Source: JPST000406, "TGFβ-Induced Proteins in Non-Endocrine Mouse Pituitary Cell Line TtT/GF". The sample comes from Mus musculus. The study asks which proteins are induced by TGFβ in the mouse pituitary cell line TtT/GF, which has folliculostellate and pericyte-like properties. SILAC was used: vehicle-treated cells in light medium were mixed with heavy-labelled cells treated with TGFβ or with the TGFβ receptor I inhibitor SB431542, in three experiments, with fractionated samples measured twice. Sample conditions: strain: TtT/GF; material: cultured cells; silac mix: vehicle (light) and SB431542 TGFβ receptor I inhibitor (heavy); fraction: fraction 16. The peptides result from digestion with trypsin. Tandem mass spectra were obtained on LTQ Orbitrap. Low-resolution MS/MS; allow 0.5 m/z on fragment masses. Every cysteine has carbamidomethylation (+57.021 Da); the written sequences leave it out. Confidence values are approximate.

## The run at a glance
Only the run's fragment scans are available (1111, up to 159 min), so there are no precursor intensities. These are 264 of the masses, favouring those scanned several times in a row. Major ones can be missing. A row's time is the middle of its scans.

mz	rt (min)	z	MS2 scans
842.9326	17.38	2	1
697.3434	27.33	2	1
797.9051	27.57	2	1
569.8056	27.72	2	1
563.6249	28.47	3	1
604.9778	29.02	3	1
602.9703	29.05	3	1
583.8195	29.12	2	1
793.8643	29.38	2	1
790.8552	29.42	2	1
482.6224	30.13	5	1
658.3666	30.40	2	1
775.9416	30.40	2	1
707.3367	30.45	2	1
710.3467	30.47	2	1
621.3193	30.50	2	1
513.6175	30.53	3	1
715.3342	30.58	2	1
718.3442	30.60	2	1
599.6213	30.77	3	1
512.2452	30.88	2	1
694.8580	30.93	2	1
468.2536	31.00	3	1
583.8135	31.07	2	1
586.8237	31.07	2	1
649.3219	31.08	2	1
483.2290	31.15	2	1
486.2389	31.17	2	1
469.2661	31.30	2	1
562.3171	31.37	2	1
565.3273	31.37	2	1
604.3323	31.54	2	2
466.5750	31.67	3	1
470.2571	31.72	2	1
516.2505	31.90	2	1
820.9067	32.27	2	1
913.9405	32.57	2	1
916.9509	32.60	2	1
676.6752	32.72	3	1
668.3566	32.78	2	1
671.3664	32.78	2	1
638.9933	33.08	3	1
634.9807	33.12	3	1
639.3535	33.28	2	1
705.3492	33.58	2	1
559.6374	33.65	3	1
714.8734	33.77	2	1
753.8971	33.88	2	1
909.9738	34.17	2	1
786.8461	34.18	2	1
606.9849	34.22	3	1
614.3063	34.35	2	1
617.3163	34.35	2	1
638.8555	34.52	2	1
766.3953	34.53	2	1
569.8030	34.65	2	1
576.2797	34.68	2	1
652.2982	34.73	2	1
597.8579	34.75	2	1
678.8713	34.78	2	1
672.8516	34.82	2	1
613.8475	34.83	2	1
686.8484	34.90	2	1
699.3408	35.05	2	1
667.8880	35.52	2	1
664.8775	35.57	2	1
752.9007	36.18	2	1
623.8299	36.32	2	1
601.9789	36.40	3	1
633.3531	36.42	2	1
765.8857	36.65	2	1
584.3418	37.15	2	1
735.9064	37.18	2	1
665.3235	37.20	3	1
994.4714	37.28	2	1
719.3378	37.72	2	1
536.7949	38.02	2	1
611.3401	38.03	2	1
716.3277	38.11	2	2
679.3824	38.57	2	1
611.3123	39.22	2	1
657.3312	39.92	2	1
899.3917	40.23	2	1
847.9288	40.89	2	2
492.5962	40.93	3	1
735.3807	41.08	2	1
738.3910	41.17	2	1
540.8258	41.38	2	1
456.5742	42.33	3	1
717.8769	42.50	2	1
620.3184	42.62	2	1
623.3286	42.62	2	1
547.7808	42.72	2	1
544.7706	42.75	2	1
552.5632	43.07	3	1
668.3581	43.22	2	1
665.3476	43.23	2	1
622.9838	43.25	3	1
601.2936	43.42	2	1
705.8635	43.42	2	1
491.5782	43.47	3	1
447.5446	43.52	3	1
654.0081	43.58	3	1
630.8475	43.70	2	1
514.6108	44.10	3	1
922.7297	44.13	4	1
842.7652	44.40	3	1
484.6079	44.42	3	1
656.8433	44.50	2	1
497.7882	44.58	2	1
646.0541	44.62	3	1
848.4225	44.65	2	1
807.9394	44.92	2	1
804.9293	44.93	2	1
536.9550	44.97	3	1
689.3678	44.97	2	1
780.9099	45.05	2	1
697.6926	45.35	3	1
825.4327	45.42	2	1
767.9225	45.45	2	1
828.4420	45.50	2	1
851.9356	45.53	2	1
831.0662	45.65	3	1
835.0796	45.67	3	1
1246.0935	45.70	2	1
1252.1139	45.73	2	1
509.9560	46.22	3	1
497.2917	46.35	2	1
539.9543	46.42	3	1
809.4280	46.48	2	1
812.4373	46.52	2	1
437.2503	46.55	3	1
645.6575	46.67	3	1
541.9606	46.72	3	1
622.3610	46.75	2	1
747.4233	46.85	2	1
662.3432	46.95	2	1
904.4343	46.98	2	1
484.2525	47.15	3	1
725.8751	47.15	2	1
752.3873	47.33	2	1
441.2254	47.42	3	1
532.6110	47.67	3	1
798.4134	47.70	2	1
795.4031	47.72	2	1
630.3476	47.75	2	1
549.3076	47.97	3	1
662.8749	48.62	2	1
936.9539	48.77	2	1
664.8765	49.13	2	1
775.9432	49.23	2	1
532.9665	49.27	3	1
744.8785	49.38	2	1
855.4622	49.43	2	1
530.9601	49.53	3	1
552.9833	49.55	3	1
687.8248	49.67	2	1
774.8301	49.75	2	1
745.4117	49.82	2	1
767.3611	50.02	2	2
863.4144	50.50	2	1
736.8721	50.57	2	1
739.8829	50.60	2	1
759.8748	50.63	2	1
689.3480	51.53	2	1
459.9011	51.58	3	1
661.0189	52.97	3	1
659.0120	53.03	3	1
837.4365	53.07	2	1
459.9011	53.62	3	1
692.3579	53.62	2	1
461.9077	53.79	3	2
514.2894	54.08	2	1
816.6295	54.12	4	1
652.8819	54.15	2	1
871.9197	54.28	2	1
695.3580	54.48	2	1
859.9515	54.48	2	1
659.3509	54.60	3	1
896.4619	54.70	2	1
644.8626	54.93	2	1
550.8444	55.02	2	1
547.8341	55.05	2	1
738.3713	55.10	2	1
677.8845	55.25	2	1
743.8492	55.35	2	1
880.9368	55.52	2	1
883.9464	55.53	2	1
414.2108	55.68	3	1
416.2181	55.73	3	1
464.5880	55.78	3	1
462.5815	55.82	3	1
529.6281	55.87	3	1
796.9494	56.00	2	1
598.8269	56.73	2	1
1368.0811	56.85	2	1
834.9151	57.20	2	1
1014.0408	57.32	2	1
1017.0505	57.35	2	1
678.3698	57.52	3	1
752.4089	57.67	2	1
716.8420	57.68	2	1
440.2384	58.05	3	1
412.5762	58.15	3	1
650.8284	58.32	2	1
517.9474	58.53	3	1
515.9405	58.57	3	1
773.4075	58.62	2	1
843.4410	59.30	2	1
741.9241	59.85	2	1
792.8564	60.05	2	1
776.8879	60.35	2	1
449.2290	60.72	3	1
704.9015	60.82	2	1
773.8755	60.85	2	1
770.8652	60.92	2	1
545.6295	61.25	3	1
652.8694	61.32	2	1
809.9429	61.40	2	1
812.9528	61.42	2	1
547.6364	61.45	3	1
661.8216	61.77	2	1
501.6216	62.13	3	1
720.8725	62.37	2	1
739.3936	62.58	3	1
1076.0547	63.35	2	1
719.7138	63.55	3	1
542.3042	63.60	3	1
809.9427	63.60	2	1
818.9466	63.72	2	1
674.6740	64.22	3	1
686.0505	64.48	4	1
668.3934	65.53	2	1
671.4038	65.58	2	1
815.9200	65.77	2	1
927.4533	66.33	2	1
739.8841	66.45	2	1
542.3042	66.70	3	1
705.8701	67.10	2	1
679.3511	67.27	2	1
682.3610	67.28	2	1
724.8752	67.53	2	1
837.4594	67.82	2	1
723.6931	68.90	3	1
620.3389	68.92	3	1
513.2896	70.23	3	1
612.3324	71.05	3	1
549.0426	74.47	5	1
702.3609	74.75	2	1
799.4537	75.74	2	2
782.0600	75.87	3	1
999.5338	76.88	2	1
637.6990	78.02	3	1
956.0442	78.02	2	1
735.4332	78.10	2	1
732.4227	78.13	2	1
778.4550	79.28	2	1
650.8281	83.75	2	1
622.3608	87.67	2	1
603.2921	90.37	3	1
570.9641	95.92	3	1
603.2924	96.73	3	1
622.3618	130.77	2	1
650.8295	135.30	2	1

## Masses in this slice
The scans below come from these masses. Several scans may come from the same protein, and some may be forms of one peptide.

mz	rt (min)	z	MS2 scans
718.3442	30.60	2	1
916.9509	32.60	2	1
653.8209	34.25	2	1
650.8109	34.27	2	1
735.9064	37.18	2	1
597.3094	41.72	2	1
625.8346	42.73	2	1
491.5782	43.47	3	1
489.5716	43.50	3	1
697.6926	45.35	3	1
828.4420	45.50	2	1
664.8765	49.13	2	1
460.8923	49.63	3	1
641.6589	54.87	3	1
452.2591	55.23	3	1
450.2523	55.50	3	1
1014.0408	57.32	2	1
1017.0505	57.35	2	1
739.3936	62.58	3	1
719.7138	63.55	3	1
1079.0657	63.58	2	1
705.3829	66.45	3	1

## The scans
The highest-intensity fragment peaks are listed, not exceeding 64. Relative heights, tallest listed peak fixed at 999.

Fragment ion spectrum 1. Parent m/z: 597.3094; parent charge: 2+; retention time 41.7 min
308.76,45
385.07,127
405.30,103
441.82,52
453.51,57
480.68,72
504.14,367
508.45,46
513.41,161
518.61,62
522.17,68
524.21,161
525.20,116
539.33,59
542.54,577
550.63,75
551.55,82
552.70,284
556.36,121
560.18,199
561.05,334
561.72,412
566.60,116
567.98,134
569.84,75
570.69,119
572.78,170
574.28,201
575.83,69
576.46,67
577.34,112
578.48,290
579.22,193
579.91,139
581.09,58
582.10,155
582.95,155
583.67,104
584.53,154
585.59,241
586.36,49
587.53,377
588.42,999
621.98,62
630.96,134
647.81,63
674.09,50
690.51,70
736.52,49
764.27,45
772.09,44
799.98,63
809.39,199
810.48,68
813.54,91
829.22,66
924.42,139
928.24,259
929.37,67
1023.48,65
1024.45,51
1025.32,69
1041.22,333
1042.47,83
Peptide candidates:
* APTDHCFVLK(+6.02) [secure]
From: Amyloid beta A4 precursor protein-binding family B member 1-interacting protein (Apbb1ip, Q8R5A3)
Peaks accounted for: 809.39 (y6), 405.30 (y6²⁺), 924.42 (y7), 1025.32 (y8), 513.41 (y8²⁺), 561.72 (y9²⁺), 385.07 (b4), 522.17 (b5), 829.22 (b7), 928.24 (b8), 1041.22 (b9), 1023.48 (b9-H2O), 504.14 (b5-H2O or y8-H2O²⁺), 588.42 (prec-H2O²⁺), 810.48 (y6+i), 929.37 (b8+i), 1024.45 (b9-H2O+i)

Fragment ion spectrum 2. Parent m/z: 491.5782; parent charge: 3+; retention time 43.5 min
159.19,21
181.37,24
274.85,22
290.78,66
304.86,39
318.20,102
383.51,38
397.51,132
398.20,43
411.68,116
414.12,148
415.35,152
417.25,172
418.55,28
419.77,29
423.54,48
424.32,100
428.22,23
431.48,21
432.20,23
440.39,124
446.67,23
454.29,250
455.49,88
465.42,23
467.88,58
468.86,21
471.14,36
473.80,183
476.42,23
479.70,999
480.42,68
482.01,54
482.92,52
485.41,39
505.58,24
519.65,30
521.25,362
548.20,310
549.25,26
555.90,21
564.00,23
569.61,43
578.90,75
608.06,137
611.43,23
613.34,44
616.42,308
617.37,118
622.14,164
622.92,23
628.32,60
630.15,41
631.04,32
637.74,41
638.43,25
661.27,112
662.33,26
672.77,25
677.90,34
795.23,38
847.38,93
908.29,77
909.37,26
Peptide candidates:
* QTSDGHWLMVHR(+6.02) [secure]
From: Copine-3 (Cpne3, Q8BT60)
Peaks accounted for: 318.20 (y2), 417.25 (y3), 548.20 (y4), 661.27 (y5), 847.38 (y6), 424.32 (y6²⁺), 521.25 (y8²⁺), 578.90 (y9²⁺), 622.14 (y10²⁺), 672.77 (y11²⁺), 432.20 (b4), 414.12 (b4-H2O), 471.14 (b5-H2O), 397.51 (b7-H2O²⁺), 454.29 (b8-H2O²⁺), 415.35 (y10³⁺ or y6-H2O²⁺), 549.25 (y4+i), 662.33 (y5+i)

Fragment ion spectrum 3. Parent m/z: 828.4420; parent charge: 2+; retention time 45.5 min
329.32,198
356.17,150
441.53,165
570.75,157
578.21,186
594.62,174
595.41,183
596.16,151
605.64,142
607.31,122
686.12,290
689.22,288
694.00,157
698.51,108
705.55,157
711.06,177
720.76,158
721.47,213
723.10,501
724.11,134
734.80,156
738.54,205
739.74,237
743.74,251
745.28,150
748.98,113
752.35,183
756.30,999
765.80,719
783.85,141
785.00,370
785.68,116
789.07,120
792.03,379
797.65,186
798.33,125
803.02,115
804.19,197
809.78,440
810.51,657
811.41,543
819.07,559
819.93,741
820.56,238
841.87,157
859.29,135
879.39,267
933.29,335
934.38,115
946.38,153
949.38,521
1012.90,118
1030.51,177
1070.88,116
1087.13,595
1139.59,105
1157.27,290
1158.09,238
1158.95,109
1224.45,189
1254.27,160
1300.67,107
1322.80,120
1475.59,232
Peptide candidates:
* VAVNDAHLLQYNHR(+6.02) [secure]
From: Galectin-3 (Lgals3, P16110)
Peaks accounted for: 723.10 (y5), 949.38 (y7), 1157.27 (y9), 694.00 (y11²⁺), 933.29 (b9), 1224.45 (b11), 1475.59 (b13), 578.21 (y4-NH3), 689.22 (b7-H2O), 356.17 (a4), 819.07 (prec-H2O²⁺), 724.11 (y5+i), 934.38 (b9+i), 1158.09 (y9+i)

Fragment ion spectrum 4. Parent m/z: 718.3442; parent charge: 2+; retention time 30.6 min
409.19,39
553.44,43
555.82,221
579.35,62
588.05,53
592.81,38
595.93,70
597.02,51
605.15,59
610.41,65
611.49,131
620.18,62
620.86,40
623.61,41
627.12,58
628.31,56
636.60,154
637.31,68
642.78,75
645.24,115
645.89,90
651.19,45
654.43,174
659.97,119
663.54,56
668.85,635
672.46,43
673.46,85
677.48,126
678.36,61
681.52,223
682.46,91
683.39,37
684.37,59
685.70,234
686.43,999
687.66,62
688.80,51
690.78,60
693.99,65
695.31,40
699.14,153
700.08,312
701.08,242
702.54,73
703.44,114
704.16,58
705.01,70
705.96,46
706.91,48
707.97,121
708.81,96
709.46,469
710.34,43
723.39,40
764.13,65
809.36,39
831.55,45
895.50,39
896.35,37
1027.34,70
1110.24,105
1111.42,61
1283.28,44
Peptide candidates:
* VPENTMHAM(+15.99)QQK(+6.02) [favoured]
* VPENTM(+15.99)HAMQQK(+6.02) [outside chance]
From: Alpha-actinin-1 (Actn1, Q7TPR4)
Peaks accounted for (best match): 409.19 (y3), 627.12 (y5), 895.50 (y7), 1110.24 (y9), 555.82 (y9²⁺), 668.85 (y11²⁺), 672.46 (b6), 809.36 (b7), 1027.34 (b9), 611.49 (y10-H2O²⁺), 659.97 (y11-H2O²⁺), 654.43 (b6-H2O), 709.46 (prec-H2O²⁺), 1111.42 (y9+i)

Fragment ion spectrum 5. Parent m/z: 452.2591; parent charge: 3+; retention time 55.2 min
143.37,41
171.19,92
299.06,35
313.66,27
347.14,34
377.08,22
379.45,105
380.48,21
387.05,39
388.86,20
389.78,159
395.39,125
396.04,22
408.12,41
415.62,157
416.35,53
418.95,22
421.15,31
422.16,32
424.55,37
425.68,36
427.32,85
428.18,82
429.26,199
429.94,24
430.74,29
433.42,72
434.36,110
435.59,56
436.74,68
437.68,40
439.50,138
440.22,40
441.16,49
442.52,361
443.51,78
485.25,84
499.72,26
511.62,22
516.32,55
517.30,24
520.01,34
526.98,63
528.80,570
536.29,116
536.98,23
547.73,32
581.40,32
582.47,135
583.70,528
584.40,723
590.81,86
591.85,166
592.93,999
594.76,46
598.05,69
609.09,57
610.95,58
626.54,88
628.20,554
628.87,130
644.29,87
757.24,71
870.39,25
Peptide candidates:
* VAQWLIQEPHK(+6.02) [secure]
From: Adenosine kinase (Adk, P55264)
Peaks accounted for: 516.32 (y4), 644.29 (y5), 379.45 (y6²⁺), 870.39 (y7), 528.80 (y8²⁺), 592.93 (y9²⁺), 628.20 (y10²⁺), 171.19 (b2), 299.06 (b3), 485.25 (b4), 517.30 (y4+i)

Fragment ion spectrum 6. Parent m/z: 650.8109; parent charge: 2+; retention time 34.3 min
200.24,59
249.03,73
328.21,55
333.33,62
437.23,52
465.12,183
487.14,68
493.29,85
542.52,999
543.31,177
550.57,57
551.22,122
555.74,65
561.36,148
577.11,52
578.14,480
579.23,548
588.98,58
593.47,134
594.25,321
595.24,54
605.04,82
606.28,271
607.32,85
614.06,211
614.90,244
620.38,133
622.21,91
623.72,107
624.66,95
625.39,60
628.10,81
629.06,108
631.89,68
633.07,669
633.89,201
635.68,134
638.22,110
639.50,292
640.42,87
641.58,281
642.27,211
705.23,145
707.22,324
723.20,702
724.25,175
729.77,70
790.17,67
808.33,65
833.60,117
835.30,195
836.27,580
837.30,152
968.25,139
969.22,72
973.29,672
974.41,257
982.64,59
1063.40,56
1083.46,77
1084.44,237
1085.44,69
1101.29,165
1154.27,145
Peptide candidates:
* AQQHIETCWK [secure]
From: Formin-binding protein 1 (Fnbp1, Q80TY0)
Peaks accounted for: 594.25 (y4), 723.20 (y5), 836.27 (y6), 973.29 (y7), 487.14 (y7²⁺), 1101.29 (y8), 551.22 (y8²⁺), 328.21 (b3), 465.12 (b4), 578.14 (b5), 707.22 (b6), 808.33 (b7), 968.25 (b8), 1154.27 (b9), 577.11 (y4-NH3), 705.23 (y5-H2O), 1083.46 (y8-H2O), 606.28 (y9-H2O²⁺), 790.17 (b7-H2O), 437.23 (a4), 641.58 (prec-H2O²⁺), 595.24 (y4+i), 724.25 (y5+i), 837.30 (y6+i), 969.22 (b8+i), 974.41 (y7+i)

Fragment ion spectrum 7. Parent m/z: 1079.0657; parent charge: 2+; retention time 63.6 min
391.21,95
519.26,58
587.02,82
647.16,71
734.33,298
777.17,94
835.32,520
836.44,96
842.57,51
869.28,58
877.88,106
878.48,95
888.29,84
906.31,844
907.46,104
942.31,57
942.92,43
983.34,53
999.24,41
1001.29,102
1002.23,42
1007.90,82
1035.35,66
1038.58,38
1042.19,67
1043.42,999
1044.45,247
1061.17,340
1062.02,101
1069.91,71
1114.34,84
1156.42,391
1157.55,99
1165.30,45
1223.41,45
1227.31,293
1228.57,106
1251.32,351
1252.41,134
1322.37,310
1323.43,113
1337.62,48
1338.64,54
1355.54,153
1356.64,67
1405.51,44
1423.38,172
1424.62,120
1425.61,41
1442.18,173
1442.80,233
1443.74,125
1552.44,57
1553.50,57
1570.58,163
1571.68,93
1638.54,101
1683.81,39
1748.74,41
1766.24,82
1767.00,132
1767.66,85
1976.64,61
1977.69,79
Peptide candidates:
* AAMEALQSQALHATSQQPLR(+6.02) [secure]
From: Septin-8 (Septin8, Q8CHH9)
Peaks accounted for: 391.21 (y3), 519.26 (y4), 647.16 (y5), 734.33 (y6), 835.32 (y7), 906.31 (y8), 1043.42 (y9), 1156.42 (y10), 1227.31 (y11), 1355.54 (y12), 1442.80 (y13), 1570.58 (y14), 1683.81 (y15), 842.57 (y15²⁺), 877.88 (y16²⁺), 942.31 (y17²⁺), 1007.90 (y18²⁺), 587.02 (b6), 1001.29 (b10), 1114.34 (b11), 1251.32 (b12), 1322.37 (b13), 1423.38 (b14), 1638.54 (b16), 1976.64 (b19), 888.29 (y8-H2O), 1337.62 (y12-H2O), 1338.64 (y12-NH3), 1552.44 (y14-H2O), 983.34 (b10-H2O), 1405.51 (b14-H2O), 1748.74 (b17-H2O), 1223.41 (a12), 1069.91 (prec-H2O²⁺), 836.44 (y7+i), 907.46 (y8+i), 1002.23 (b10+i), 1044.45 (y9+i), 1157.55 (y10+i), 1252.41 (b12+i), 1323.43 (b13+i), 1356.64 (y12+i), 1443.74 (y13+i), 1553.50 (y14-H2O+i), 1571.68 (y14+i), 1977.69 (b19+i)

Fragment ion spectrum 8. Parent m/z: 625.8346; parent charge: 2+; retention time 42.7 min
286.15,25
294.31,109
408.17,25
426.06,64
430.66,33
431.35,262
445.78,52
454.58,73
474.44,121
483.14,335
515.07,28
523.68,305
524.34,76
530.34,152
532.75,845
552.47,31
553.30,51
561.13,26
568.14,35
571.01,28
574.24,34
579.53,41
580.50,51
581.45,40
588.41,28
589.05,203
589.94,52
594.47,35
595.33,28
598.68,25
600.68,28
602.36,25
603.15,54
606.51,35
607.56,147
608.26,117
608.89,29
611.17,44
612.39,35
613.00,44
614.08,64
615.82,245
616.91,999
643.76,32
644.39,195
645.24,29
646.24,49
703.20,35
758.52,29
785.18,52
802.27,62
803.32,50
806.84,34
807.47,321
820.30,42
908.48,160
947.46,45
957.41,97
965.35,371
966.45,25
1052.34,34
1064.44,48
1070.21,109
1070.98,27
Peptide candidates:
* GEVGTYNVHLR(+6.02) [secure]
From: Integrin beta-4 (Itgb4, A2A863)
Peaks accounted for: 294.31 (y2), 431.35 (y3), 530.34 (y4), 644.39 (y5), 807.47 (y6), 908.48 (y7), 965.35 (y8), 483.14 (y8²⁺), 532.75 (y9²⁺), 286.15 (b3), 820.30 (b8), 957.41 (b9), 947.46 (y8-H2O), 474.44 (y8-H2O²⁺), 802.27 (b8-H2O), 616.91 (prec-H2O²⁺), 645.24 (y5+i), 966.45 (y8+i)

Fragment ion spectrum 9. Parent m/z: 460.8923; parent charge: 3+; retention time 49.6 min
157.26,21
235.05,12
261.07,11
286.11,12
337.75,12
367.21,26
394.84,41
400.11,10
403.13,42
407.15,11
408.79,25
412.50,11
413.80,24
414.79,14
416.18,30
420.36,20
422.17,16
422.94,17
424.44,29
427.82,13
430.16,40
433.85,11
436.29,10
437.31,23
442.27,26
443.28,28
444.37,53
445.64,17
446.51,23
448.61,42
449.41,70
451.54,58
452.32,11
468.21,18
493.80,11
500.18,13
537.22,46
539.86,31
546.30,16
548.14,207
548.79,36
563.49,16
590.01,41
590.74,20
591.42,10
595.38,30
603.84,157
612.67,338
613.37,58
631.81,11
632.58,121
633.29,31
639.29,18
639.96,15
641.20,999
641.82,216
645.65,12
Peptide candidates:
* VGECFNHAVWR(+6.02) [secure]
From: Phosphatidylinositol-3-phosphatase SAC1 (Sacm1l, Q9EP69)
Peaks accounted for: 367.21 (y2), 537.22 (y4), 394.84 (y6²⁺), 548.14 (y8²⁺), 612.67 (y9²⁺), 641.20 (y10²⁺), 157.26 (b2), 603.84 (y9-H2O²⁺), 632.58 (y10-H2O²⁺)

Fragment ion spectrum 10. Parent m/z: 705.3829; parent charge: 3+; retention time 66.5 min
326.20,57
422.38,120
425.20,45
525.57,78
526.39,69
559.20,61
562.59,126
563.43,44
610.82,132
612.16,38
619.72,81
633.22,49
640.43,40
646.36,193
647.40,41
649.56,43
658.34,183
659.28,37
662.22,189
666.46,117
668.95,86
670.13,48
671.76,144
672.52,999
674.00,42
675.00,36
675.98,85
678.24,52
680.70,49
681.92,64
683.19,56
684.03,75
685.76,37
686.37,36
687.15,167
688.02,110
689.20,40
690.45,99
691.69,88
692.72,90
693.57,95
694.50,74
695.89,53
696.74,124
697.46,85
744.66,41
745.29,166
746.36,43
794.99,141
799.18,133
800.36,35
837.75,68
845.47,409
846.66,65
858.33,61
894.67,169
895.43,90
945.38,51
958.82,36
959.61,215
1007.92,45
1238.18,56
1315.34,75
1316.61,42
Peptide candidates:
* VPEVTCIPTATSLVSHPATK(+6.02) [secure]
From: Zinc fingers and homeoboxes protein 3 (Zhx3, Q8C0Q2)
Peaks accounted for: 422.38 (y4), 646.36 (y6), 745.29 (y7), 858.33 (y8), 945.38 (y9), 794.99 (y15²⁺), 845.47 (y16²⁺), 959.61 (y18²⁺), 1007.92 (y19²⁺), 672.52 (y19³⁺), 326.20 (b3), 425.20 (b4), 686.37 (b6), 799.18 (b7), 619.72 (b12-H2O²⁺), 658.34 (y13²⁺ or a6), 647.40 (y6+i), 746.36 (y7+i), 800.36 (b7+i)

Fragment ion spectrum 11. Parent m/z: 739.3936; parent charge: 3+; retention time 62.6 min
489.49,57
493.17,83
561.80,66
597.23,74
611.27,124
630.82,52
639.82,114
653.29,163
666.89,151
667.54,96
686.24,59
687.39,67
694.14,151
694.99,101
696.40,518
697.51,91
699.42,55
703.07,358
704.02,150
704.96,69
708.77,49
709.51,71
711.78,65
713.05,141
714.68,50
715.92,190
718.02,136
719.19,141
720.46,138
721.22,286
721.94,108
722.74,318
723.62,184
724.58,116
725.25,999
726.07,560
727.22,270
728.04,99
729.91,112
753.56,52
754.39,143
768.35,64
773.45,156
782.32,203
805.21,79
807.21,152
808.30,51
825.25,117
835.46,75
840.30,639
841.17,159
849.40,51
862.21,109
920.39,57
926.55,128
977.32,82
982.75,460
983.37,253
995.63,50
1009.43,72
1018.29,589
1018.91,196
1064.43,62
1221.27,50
Peptide candidates:
* AGESVLVHGASGGVGLATCQIAR(+6.02) [probable]
From: Quinone oxidoreductase (Cryz, P47199)
Peaks accounted for: 493.17 (y4), 653.29 (y5), 754.39 (y6), 825.25 (y7), 995.63 (y9), 715.92 (y22³⁺), 561.80 (b13²⁺), 611.27 (b14²⁺), 696.40 (b16²⁺), 782.32 (b18²⁺), 926.55 (b20²⁺), 982.75 (b21²⁺), 1018.29 (b22²⁺), 630.82 (b15-H2O²⁺), 687.39 (b16-H2O²⁺), 773.45 (b18-H2O²⁺)

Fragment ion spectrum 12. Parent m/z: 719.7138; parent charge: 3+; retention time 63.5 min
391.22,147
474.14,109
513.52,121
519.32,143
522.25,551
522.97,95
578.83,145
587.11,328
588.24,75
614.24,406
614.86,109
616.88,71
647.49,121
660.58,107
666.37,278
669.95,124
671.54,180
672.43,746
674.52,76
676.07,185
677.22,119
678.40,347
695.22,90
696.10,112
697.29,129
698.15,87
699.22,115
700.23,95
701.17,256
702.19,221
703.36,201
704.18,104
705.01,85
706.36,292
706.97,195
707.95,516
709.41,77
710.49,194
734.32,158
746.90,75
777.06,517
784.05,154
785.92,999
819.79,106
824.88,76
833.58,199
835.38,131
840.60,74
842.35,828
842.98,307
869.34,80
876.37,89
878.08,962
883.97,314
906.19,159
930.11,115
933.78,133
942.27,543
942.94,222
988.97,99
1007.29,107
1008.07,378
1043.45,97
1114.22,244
The same neutral mass as scan 7, in a different charge state and at about the same time. The peaks in common include scan 7's y4, y5, y6, y7, y15²⁺, y16²⁺, y17²⁺ and y18²⁺.
Peptide candidates:
* AAMEALQSQALHATSQQPLR(+6.02) [secure]
From: Septin-8 (Septin8, Q8CHH9)
Peaks accounted for: 391.22 (y3), 519.32 (y4), 647.49 (y5), 734.32 (y6), 835.38 (y7), 522.25 (y9²⁺), 578.83 (y10²⁺), 614.24 (y11²⁺), 678.40 (y12²⁺), 785.92 (y14²⁺), 842.35 (y15²⁺), 878.08 (y16²⁺), 942.27 (y17²⁺), 1008.07 (y18²⁺), 672.43 (y18³⁺), 474.14 (b5), 587.11 (b6), 819.79 (b16²⁺), 883.97 (b17²⁺), 988.97 (b19²⁺), 697.29 (b7-H2O), 746.90 (b15-H2O²⁺), 1043.45 (y9 or y19²⁺), 588.24 (b6+i)

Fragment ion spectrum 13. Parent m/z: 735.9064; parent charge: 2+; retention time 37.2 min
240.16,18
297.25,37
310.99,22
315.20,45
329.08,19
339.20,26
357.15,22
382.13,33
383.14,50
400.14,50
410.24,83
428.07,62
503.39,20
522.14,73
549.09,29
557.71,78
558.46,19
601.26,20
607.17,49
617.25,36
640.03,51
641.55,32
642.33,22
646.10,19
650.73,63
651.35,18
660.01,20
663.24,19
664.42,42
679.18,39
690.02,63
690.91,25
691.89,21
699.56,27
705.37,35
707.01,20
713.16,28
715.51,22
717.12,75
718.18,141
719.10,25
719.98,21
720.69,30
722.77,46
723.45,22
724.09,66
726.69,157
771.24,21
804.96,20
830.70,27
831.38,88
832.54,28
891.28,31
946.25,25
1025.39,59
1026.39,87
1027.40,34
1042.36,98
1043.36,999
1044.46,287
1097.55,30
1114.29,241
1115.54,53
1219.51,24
Peptide candidates:
* IGSVAPDTINNHVK(+6.02) [secure]
From: Nuclear receptor-binding protein (Nrbp1, Q99J45)
Peaks accounted for: 617.25 (y5), 831.38 (y7), 946.25 (y8), 1043.36 (y9), 522.14 (y9²⁺), 1114.29 (y10), 557.71 (y10²⁺), 607.17 (y11²⁺), 357.15 (b4), 428.07 (b5), 640.03 (b7), 1219.51 (b12), 1025.39 (y9-H2O), 1026.39 (y9-NH3), 410.24 (b5-H2O), 400.14 (a5), 726.69 (prec-H2O²⁺), 832.54 (y7+i), 1027.40 (y9-NH3+i), 1044.46 (y9+i)

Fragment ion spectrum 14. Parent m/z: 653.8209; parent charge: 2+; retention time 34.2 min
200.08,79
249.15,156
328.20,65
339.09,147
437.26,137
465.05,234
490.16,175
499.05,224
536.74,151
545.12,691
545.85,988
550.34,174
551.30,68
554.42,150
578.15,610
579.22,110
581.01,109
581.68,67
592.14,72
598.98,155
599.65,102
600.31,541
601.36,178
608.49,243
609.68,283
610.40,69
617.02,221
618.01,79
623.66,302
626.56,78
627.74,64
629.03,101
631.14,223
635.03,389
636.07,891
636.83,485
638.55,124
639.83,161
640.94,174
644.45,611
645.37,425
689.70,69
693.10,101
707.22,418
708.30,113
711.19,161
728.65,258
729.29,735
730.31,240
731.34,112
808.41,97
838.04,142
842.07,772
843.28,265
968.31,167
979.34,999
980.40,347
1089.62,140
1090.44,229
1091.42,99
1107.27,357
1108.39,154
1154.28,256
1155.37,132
Relative to scan 6, this peptide measures about 6.02 Da heavier. Recurring here: that scan's b3, b4, b5, b6, b7, b8 and b9. Moved by the same mass, divided by the ion's charge: scan 6's y4 to 600.31, y5 to 729.29, y6 to 842.07, y7 to 979.34, y7²⁺ to 490.16.
Peptide candidates:
* AQQHIETCWK(+6.02) [secure]
From: Formin-binding protein 1 (Fnbp1, Q80TY0)
Peaks accounted for: 339.09 (y2), 499.05 (y3), 600.31 (y4), 729.29 (y5), 842.07 (y6), 979.34 (y7), 490.16 (y7²⁺), 1107.27 (y8), 554.42 (y8²⁺), 200.08 (b2), 328.20 (b3), 465.05 (b4), 578.15 (b5), 707.22 (b6), 808.41 (b7), 968.31 (b8), 1154.28 (b9), 711.19 (y5-H2O), 1090.44 (y8-NH3), 644.45 (prec-H2O²⁺), 579.22 (b5+i), 601.36 (y4+i), 708.30 (b6+i), 730.31 (y5+i), 980.40 (y7+i), 1091.42 (y8-NH3+i), 1108.39 (y8+i), 1155.37 (b9+i)

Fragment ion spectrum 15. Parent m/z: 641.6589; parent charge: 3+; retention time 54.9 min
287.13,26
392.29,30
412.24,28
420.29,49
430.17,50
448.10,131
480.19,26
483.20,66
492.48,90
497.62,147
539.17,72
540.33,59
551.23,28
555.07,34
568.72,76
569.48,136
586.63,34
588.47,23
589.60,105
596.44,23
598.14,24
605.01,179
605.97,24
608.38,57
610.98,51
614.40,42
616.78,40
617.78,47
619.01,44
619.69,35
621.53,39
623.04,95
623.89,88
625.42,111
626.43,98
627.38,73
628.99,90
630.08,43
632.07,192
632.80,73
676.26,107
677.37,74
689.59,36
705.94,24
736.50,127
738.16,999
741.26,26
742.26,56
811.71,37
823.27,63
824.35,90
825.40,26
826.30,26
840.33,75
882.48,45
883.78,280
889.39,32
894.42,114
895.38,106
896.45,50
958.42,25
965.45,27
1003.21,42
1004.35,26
Peptide candidates:
* GVSGFPGADGIPGHPGQGGPR(+6.02) [secure]
From: Collagen alpha-2(IV) chain (Col4a2, P08122)
Peaks accounted for: 392.29 (y4), 965.45 (y10), 738.16 (y16²⁺), 883.78 (y19²⁺), 623.04 (y20³⁺), 448.10 (b5), 958.42 (b11), 625.42 (b14²⁺), 430.17 (b5-H2O)

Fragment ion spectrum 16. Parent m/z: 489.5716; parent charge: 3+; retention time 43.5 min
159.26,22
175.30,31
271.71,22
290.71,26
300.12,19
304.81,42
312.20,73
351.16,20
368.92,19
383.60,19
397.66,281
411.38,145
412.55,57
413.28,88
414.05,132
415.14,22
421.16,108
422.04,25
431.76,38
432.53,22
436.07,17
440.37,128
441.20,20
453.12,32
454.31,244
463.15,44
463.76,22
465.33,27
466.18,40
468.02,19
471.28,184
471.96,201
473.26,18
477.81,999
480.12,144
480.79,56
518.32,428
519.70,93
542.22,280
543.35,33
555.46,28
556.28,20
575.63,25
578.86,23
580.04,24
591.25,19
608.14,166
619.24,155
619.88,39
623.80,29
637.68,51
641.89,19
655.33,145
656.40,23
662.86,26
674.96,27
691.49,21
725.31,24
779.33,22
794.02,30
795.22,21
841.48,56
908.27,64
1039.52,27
Compared with scan 2, this peptide measures about 6.02 Da lighter. Moved by the same mass: scan 2's y2 to 312.20, y3 to 411.38, y4 to 542.22, y5 to 655.33, y6 to 841.48.
Peptide candidates:
* QTSDGHWLMVHR [secure]
From: Copine-3 (Cpne3, Q8BT60)
Peaks accounted for: 175.30 (y1), 312.20 (y2), 411.38 (y3), 542.22 (y4), 655.33 (y5), 841.48 (y6), 421.16 (y6²⁺), 518.32 (y8²⁺), 619.24 (y10²⁺), 463.15 (b8²⁺), 414.05 (b4-H2O), 471.28 (b5-H2O), 608.14 (b6-H2O), 397.66 (b7-H2O²⁺), 454.31 (b8-H2O²⁺), 519.70 (b9-H2O²⁺), 412.55 (y3+i), 543.35 (y4+i), 656.40 (y5+i)

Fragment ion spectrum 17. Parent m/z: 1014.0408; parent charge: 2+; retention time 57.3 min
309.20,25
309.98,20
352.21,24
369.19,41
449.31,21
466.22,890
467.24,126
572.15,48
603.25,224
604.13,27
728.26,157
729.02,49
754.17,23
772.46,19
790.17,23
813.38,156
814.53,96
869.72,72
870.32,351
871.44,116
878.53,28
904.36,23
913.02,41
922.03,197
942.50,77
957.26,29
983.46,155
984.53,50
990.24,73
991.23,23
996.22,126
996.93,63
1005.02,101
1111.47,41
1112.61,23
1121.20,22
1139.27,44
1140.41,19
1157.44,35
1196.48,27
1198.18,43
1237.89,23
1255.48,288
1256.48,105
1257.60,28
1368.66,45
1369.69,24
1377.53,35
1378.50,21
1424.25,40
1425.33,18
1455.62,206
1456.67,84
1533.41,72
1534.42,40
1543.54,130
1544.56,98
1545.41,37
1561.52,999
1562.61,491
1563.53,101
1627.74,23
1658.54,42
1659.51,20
Peptide candidates:
* LASQGDSIGSQLGPIHPPPR [secure]
From: Far upstream element-binding protein 2 (Khsrp, Q3U0V1)
Peaks accounted for: 369.19 (y3), 466.22 (y4), 603.25 (y5), 813.38 (y7), 870.32 (y8), 983.46 (y9), 1111.47 (y10), 1255.48 (y12), 1368.66 (y13), 1455.62 (y14), 728.26 (y14²⁺), 1627.74 (y16), 922.03 (y18²⁺), 572.15 (b6), 1157.44 (b12), 1561.52 (b16), 754.17 (b8-H2O), 1196.48 (b13-H2O), 1543.54 (b16-H2O), 1005.02 (prec-H2O²⁺), 467.24 (y4+i), 604.13 (y5+i), 814.53 (y7+i), 871.44 (y8+i), 984.53 (y9+i), 1112.61 (y10+i), 1256.48 (y12+i), 1369.69 (y13+i), 1456.67 (y14+i), 1544.56 (b16-H2O+i), 1562.61 (b16+i)

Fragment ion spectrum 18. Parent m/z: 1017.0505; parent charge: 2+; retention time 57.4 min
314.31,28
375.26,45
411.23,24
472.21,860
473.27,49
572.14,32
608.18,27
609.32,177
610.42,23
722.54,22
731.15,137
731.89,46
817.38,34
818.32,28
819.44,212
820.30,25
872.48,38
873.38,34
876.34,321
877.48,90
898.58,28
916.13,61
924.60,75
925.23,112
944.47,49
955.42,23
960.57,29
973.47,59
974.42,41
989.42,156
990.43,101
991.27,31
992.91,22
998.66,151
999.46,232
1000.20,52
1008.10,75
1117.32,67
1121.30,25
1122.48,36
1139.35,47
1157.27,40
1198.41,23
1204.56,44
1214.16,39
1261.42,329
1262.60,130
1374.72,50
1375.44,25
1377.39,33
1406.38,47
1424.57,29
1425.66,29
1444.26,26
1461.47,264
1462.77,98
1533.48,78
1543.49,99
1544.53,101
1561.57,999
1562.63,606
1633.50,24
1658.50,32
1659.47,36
Compared with scan 17, this peptide measures about 6.02 Da heavier. Shared peaks include scan 17's b6, b12 and b16. Shifted by that mass: that scan's y3 to 375.26, y4 to 472.21, y5 to 609.32, y7 to 819.44, y8 to 876.34.
Peptide candidates:
* LASQGDSIGSQLGPIHPPPR(+6.02) [secure]
From: Far upstream element-binding protein 2 (Khsrp, Q3U0V1)
Peaks accounted for: 375.26 (y3), 472.21 (y4), 609.32 (y5), 819.44 (y7), 876.34 (y8), 989.42 (y9), 1204.56 (y11), 1261.42 (y12), 1374.72 (y13), 1461.47 (y14), 731.15 (y14²⁺), 817.38 (y16²⁺), 925.23 (y18²⁺), 572.14 (b6), 1157.27 (b12), 1424.57 (b15), 1561.57 (b16), 1658.50 (b17), 1139.35 (b12-H2O), 1543.49 (b16-H2O), 473.27 (y4+i), 610.42 (y5+i), 820.30 (y7+i), 877.48 (y8+i), 990.43 (y9+i), 1262.60 (y12+i), 1425.66 (b15+i), 1544.53 (b16-H2O+i), 1562.63 (b16+i), 1659.47 (b17+i)

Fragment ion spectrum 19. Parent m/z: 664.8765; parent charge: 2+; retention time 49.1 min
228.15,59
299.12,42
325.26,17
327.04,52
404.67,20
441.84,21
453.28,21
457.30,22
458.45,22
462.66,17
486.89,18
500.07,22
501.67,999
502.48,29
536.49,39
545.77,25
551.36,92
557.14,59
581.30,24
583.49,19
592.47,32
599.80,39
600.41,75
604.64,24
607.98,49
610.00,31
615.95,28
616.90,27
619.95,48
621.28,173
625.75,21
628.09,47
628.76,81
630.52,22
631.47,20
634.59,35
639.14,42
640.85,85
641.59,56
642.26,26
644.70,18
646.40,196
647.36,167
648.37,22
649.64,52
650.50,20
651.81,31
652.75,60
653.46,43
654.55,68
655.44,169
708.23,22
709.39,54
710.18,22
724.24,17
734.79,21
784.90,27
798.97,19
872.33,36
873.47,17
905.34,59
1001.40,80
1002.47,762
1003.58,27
Peptide candidates:
* GAVVPPVHDIYR(+6.02) [secure]
From: Cleavage stimulation factor subunit 3 (Cstf3, Q99LI7)
Peaks accounted for: 457.30 (y3), 709.39 (y5), 905.34 (y7), 1002.47 (y8), 501.67 (y8²⁺), 551.36 (y9²⁺), 228.15 (b3), 872.33 (b9), 299.12 (a4), 655.44 (prec-H2O²⁺), 873.47 (b9+i), 1003.58 (y8+i)

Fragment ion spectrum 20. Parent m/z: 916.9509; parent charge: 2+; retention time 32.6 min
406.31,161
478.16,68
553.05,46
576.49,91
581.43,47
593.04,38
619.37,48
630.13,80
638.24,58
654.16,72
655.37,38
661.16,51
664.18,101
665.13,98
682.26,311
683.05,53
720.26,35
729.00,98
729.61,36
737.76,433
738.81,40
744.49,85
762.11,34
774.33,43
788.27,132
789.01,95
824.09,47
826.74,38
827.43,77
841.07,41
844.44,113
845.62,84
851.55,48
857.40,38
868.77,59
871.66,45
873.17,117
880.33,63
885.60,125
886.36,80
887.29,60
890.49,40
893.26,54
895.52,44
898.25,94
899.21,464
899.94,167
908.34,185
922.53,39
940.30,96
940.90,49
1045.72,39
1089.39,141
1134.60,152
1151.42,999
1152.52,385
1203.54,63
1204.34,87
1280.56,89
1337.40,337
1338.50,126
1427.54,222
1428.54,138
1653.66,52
Peptide candidates:
* WATHGEPNPVNSHPQR(+6.02) [secure]
From: Glutamine--fructose-6-phosphate aminotransferase [isomerizing] 1 (Gfpt1, P47856)
Peaks accounted for: 406.31 (y3), 630.13 (y5), 744.49 (y6), 940.30 (y8), 1151.42 (y10), 576.49 (y10²⁺), 1280.56 (y11), 1337.40 (y12), 737.76 (y13²⁺), 788.27 (y14²⁺), 824.09 (y15²⁺), 553.05 (b5), 682.26 (b6), 893.26 (b8), 1089.39 (b10), 1203.54 (b11), 1427.54 (b13), 922.53 (y8-H2O), 1134.60 (y10-NH3), 729.00 (y13-H2O²⁺), 478.16 (b4-H2O), 664.18 (b6-H2O), 654.16 (a6), 1152.52 (y10+i), 1338.50 (y12+i), 1428.54 (b13+i)

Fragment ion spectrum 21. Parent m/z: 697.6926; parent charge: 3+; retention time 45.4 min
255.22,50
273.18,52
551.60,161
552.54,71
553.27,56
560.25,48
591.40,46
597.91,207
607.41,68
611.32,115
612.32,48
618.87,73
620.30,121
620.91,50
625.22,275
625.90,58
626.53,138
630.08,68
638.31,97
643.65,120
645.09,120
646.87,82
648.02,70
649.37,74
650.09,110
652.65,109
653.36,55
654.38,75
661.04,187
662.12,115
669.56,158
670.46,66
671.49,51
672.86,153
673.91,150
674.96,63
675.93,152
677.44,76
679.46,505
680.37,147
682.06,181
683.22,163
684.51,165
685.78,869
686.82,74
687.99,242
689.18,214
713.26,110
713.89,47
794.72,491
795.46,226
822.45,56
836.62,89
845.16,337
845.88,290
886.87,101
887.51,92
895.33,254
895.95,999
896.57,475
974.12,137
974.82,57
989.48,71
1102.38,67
Peptide candidates:
* GSGVTTYSVHPGTVHSELTR(+6.02) [probable]
From: Retinol dehydrogenase 11 (Rdh11, Q9QYF1)
Peaks accounted for: 611.32 (y5), 551.60 (y10²⁺), 620.30 (y11²⁺), 713.26 (y13²⁺), 794.72 (y14²⁺), 845.16 (y15²⁺), 895.95 (y16²⁺), 597.91 (y16³⁺), 974.12 (y18²⁺), 989.48 (b10), 661.04 (y12-H2O²⁺), 836.62 (y15-H2O²⁺), 273.18 (a4), 612.32 (y5+i)

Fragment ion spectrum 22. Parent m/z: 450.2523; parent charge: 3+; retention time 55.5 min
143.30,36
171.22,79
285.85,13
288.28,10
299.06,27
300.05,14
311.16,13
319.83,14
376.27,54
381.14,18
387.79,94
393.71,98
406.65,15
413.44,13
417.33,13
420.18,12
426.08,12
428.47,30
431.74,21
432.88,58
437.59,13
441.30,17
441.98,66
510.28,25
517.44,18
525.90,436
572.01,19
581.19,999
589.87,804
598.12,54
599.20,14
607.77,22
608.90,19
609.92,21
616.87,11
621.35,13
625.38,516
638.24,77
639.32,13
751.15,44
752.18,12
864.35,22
Compared with scan 5, this peptide measures about 6.02 Da lighter. The peaks in common include scan 5's b2 and b3. Shifted by that mass, divided by the ion's charge: that scan's y4 to 510.28, y5 to 638.24, y6²⁺ to 376.27, y7 to 864.35, y8²⁺ to 525.90.
Peptide candidates:
* VAQWLIQEPHK [secure]
From: Adenosine kinase (Adk, P55264)
Peaks accounted for: 510.28 (y4), 638.24 (y5), 751.15 (y6), 376.27 (y6²⁺), 864.35 (y7), 432.88 (y7²⁺), 525.90 (y8²⁺), 589.87 (y9²⁺), 393.71 (y9³⁺), 625.38 (y10²⁺), 171.22 (b2), 299.06 (b3), 598.12 (b5), 387.79 (y9-H2O³⁺), 599.20 (b5+i), 639.32 (y5+i), 752.18 (y6+i)

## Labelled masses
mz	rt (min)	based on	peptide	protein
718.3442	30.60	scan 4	VPENTMHAM(+15.99)QQK(+6.02) (site uncertain)	Actn1
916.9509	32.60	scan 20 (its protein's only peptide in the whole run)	WATHGEPNPVNSHPQR(+6.02)	Gfpt1 (rests on one peptide)
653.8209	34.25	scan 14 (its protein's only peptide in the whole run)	AQQHIETCWK(+6.02)	Fnbp1 (rests on one peptide)
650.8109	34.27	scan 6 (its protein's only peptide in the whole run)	AQQHIETCWK	Fnbp1 (rests on one peptide)
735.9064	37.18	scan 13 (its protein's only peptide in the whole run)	IGSVAPDTINNHVK(+6.02)	Nrbp1 (rests on one peptide)
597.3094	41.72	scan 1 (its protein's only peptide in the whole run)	APTDHCFVLK(+6.02)	Apbb1ip (rests on one peptide)
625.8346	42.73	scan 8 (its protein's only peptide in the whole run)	GEVGTYNVHLR(+6.02)	Itgb4 (rests on one peptide)
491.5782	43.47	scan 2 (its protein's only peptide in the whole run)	QTSDGHWLMVHR(+6.02)	Cpne3 (rests on one peptide)
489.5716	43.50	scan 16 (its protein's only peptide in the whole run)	QTSDGHWLMVHR	Cpne3 (rests on one peptide)
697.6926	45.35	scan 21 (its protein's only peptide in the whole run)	GSGVTTYSVHPGTVHSELTR(+6.02)	Rdh11 (rests on one peptide)
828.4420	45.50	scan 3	VAVNDAHLLQYNHR(+6.02)	Lgals3
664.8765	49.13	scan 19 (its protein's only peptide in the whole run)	GAVVPPVHDIYR(+6.02)	Cstf3 (rests on one peptide)
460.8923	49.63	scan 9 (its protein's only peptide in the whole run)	VGECFNHAVWR(+6.02)	Sacm1l (rests on one peptide)
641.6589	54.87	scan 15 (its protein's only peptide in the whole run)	GVSGFPGADGIPGHPGQGGPR(+6.02)	Col4a2 (rests on one peptide)
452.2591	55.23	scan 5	VAQWLIQEPHK(+6.02)	Adk
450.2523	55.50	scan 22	VAQWLIQEPHK	Adk
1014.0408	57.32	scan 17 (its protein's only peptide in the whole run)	LASQGDSIGSQLGPIHPPPR	Khsrp (rests on one peptide)
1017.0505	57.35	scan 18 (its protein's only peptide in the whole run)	LASQGDSIGSQLGPIHPPPR(+6.02)	Khsrp (rests on one peptide)
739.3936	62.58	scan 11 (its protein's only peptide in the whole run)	AGESVLVHGASGGVGLATCQIAR(+6.02)	Cryz (rests on one peptide)
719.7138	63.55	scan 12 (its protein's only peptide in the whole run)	AAMEALQSQALHATSQQPLR(+6.02)	Septin8 (rests on one peptide)
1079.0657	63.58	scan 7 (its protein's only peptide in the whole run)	AAMEALQSQALHATSQQPLR(+6.02)	Septin8 (rests on one peptide)
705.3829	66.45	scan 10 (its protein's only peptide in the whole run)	VPEVTCIPTATSLVSHPATK(+6.02)	Zhx3 (rests on one peptide)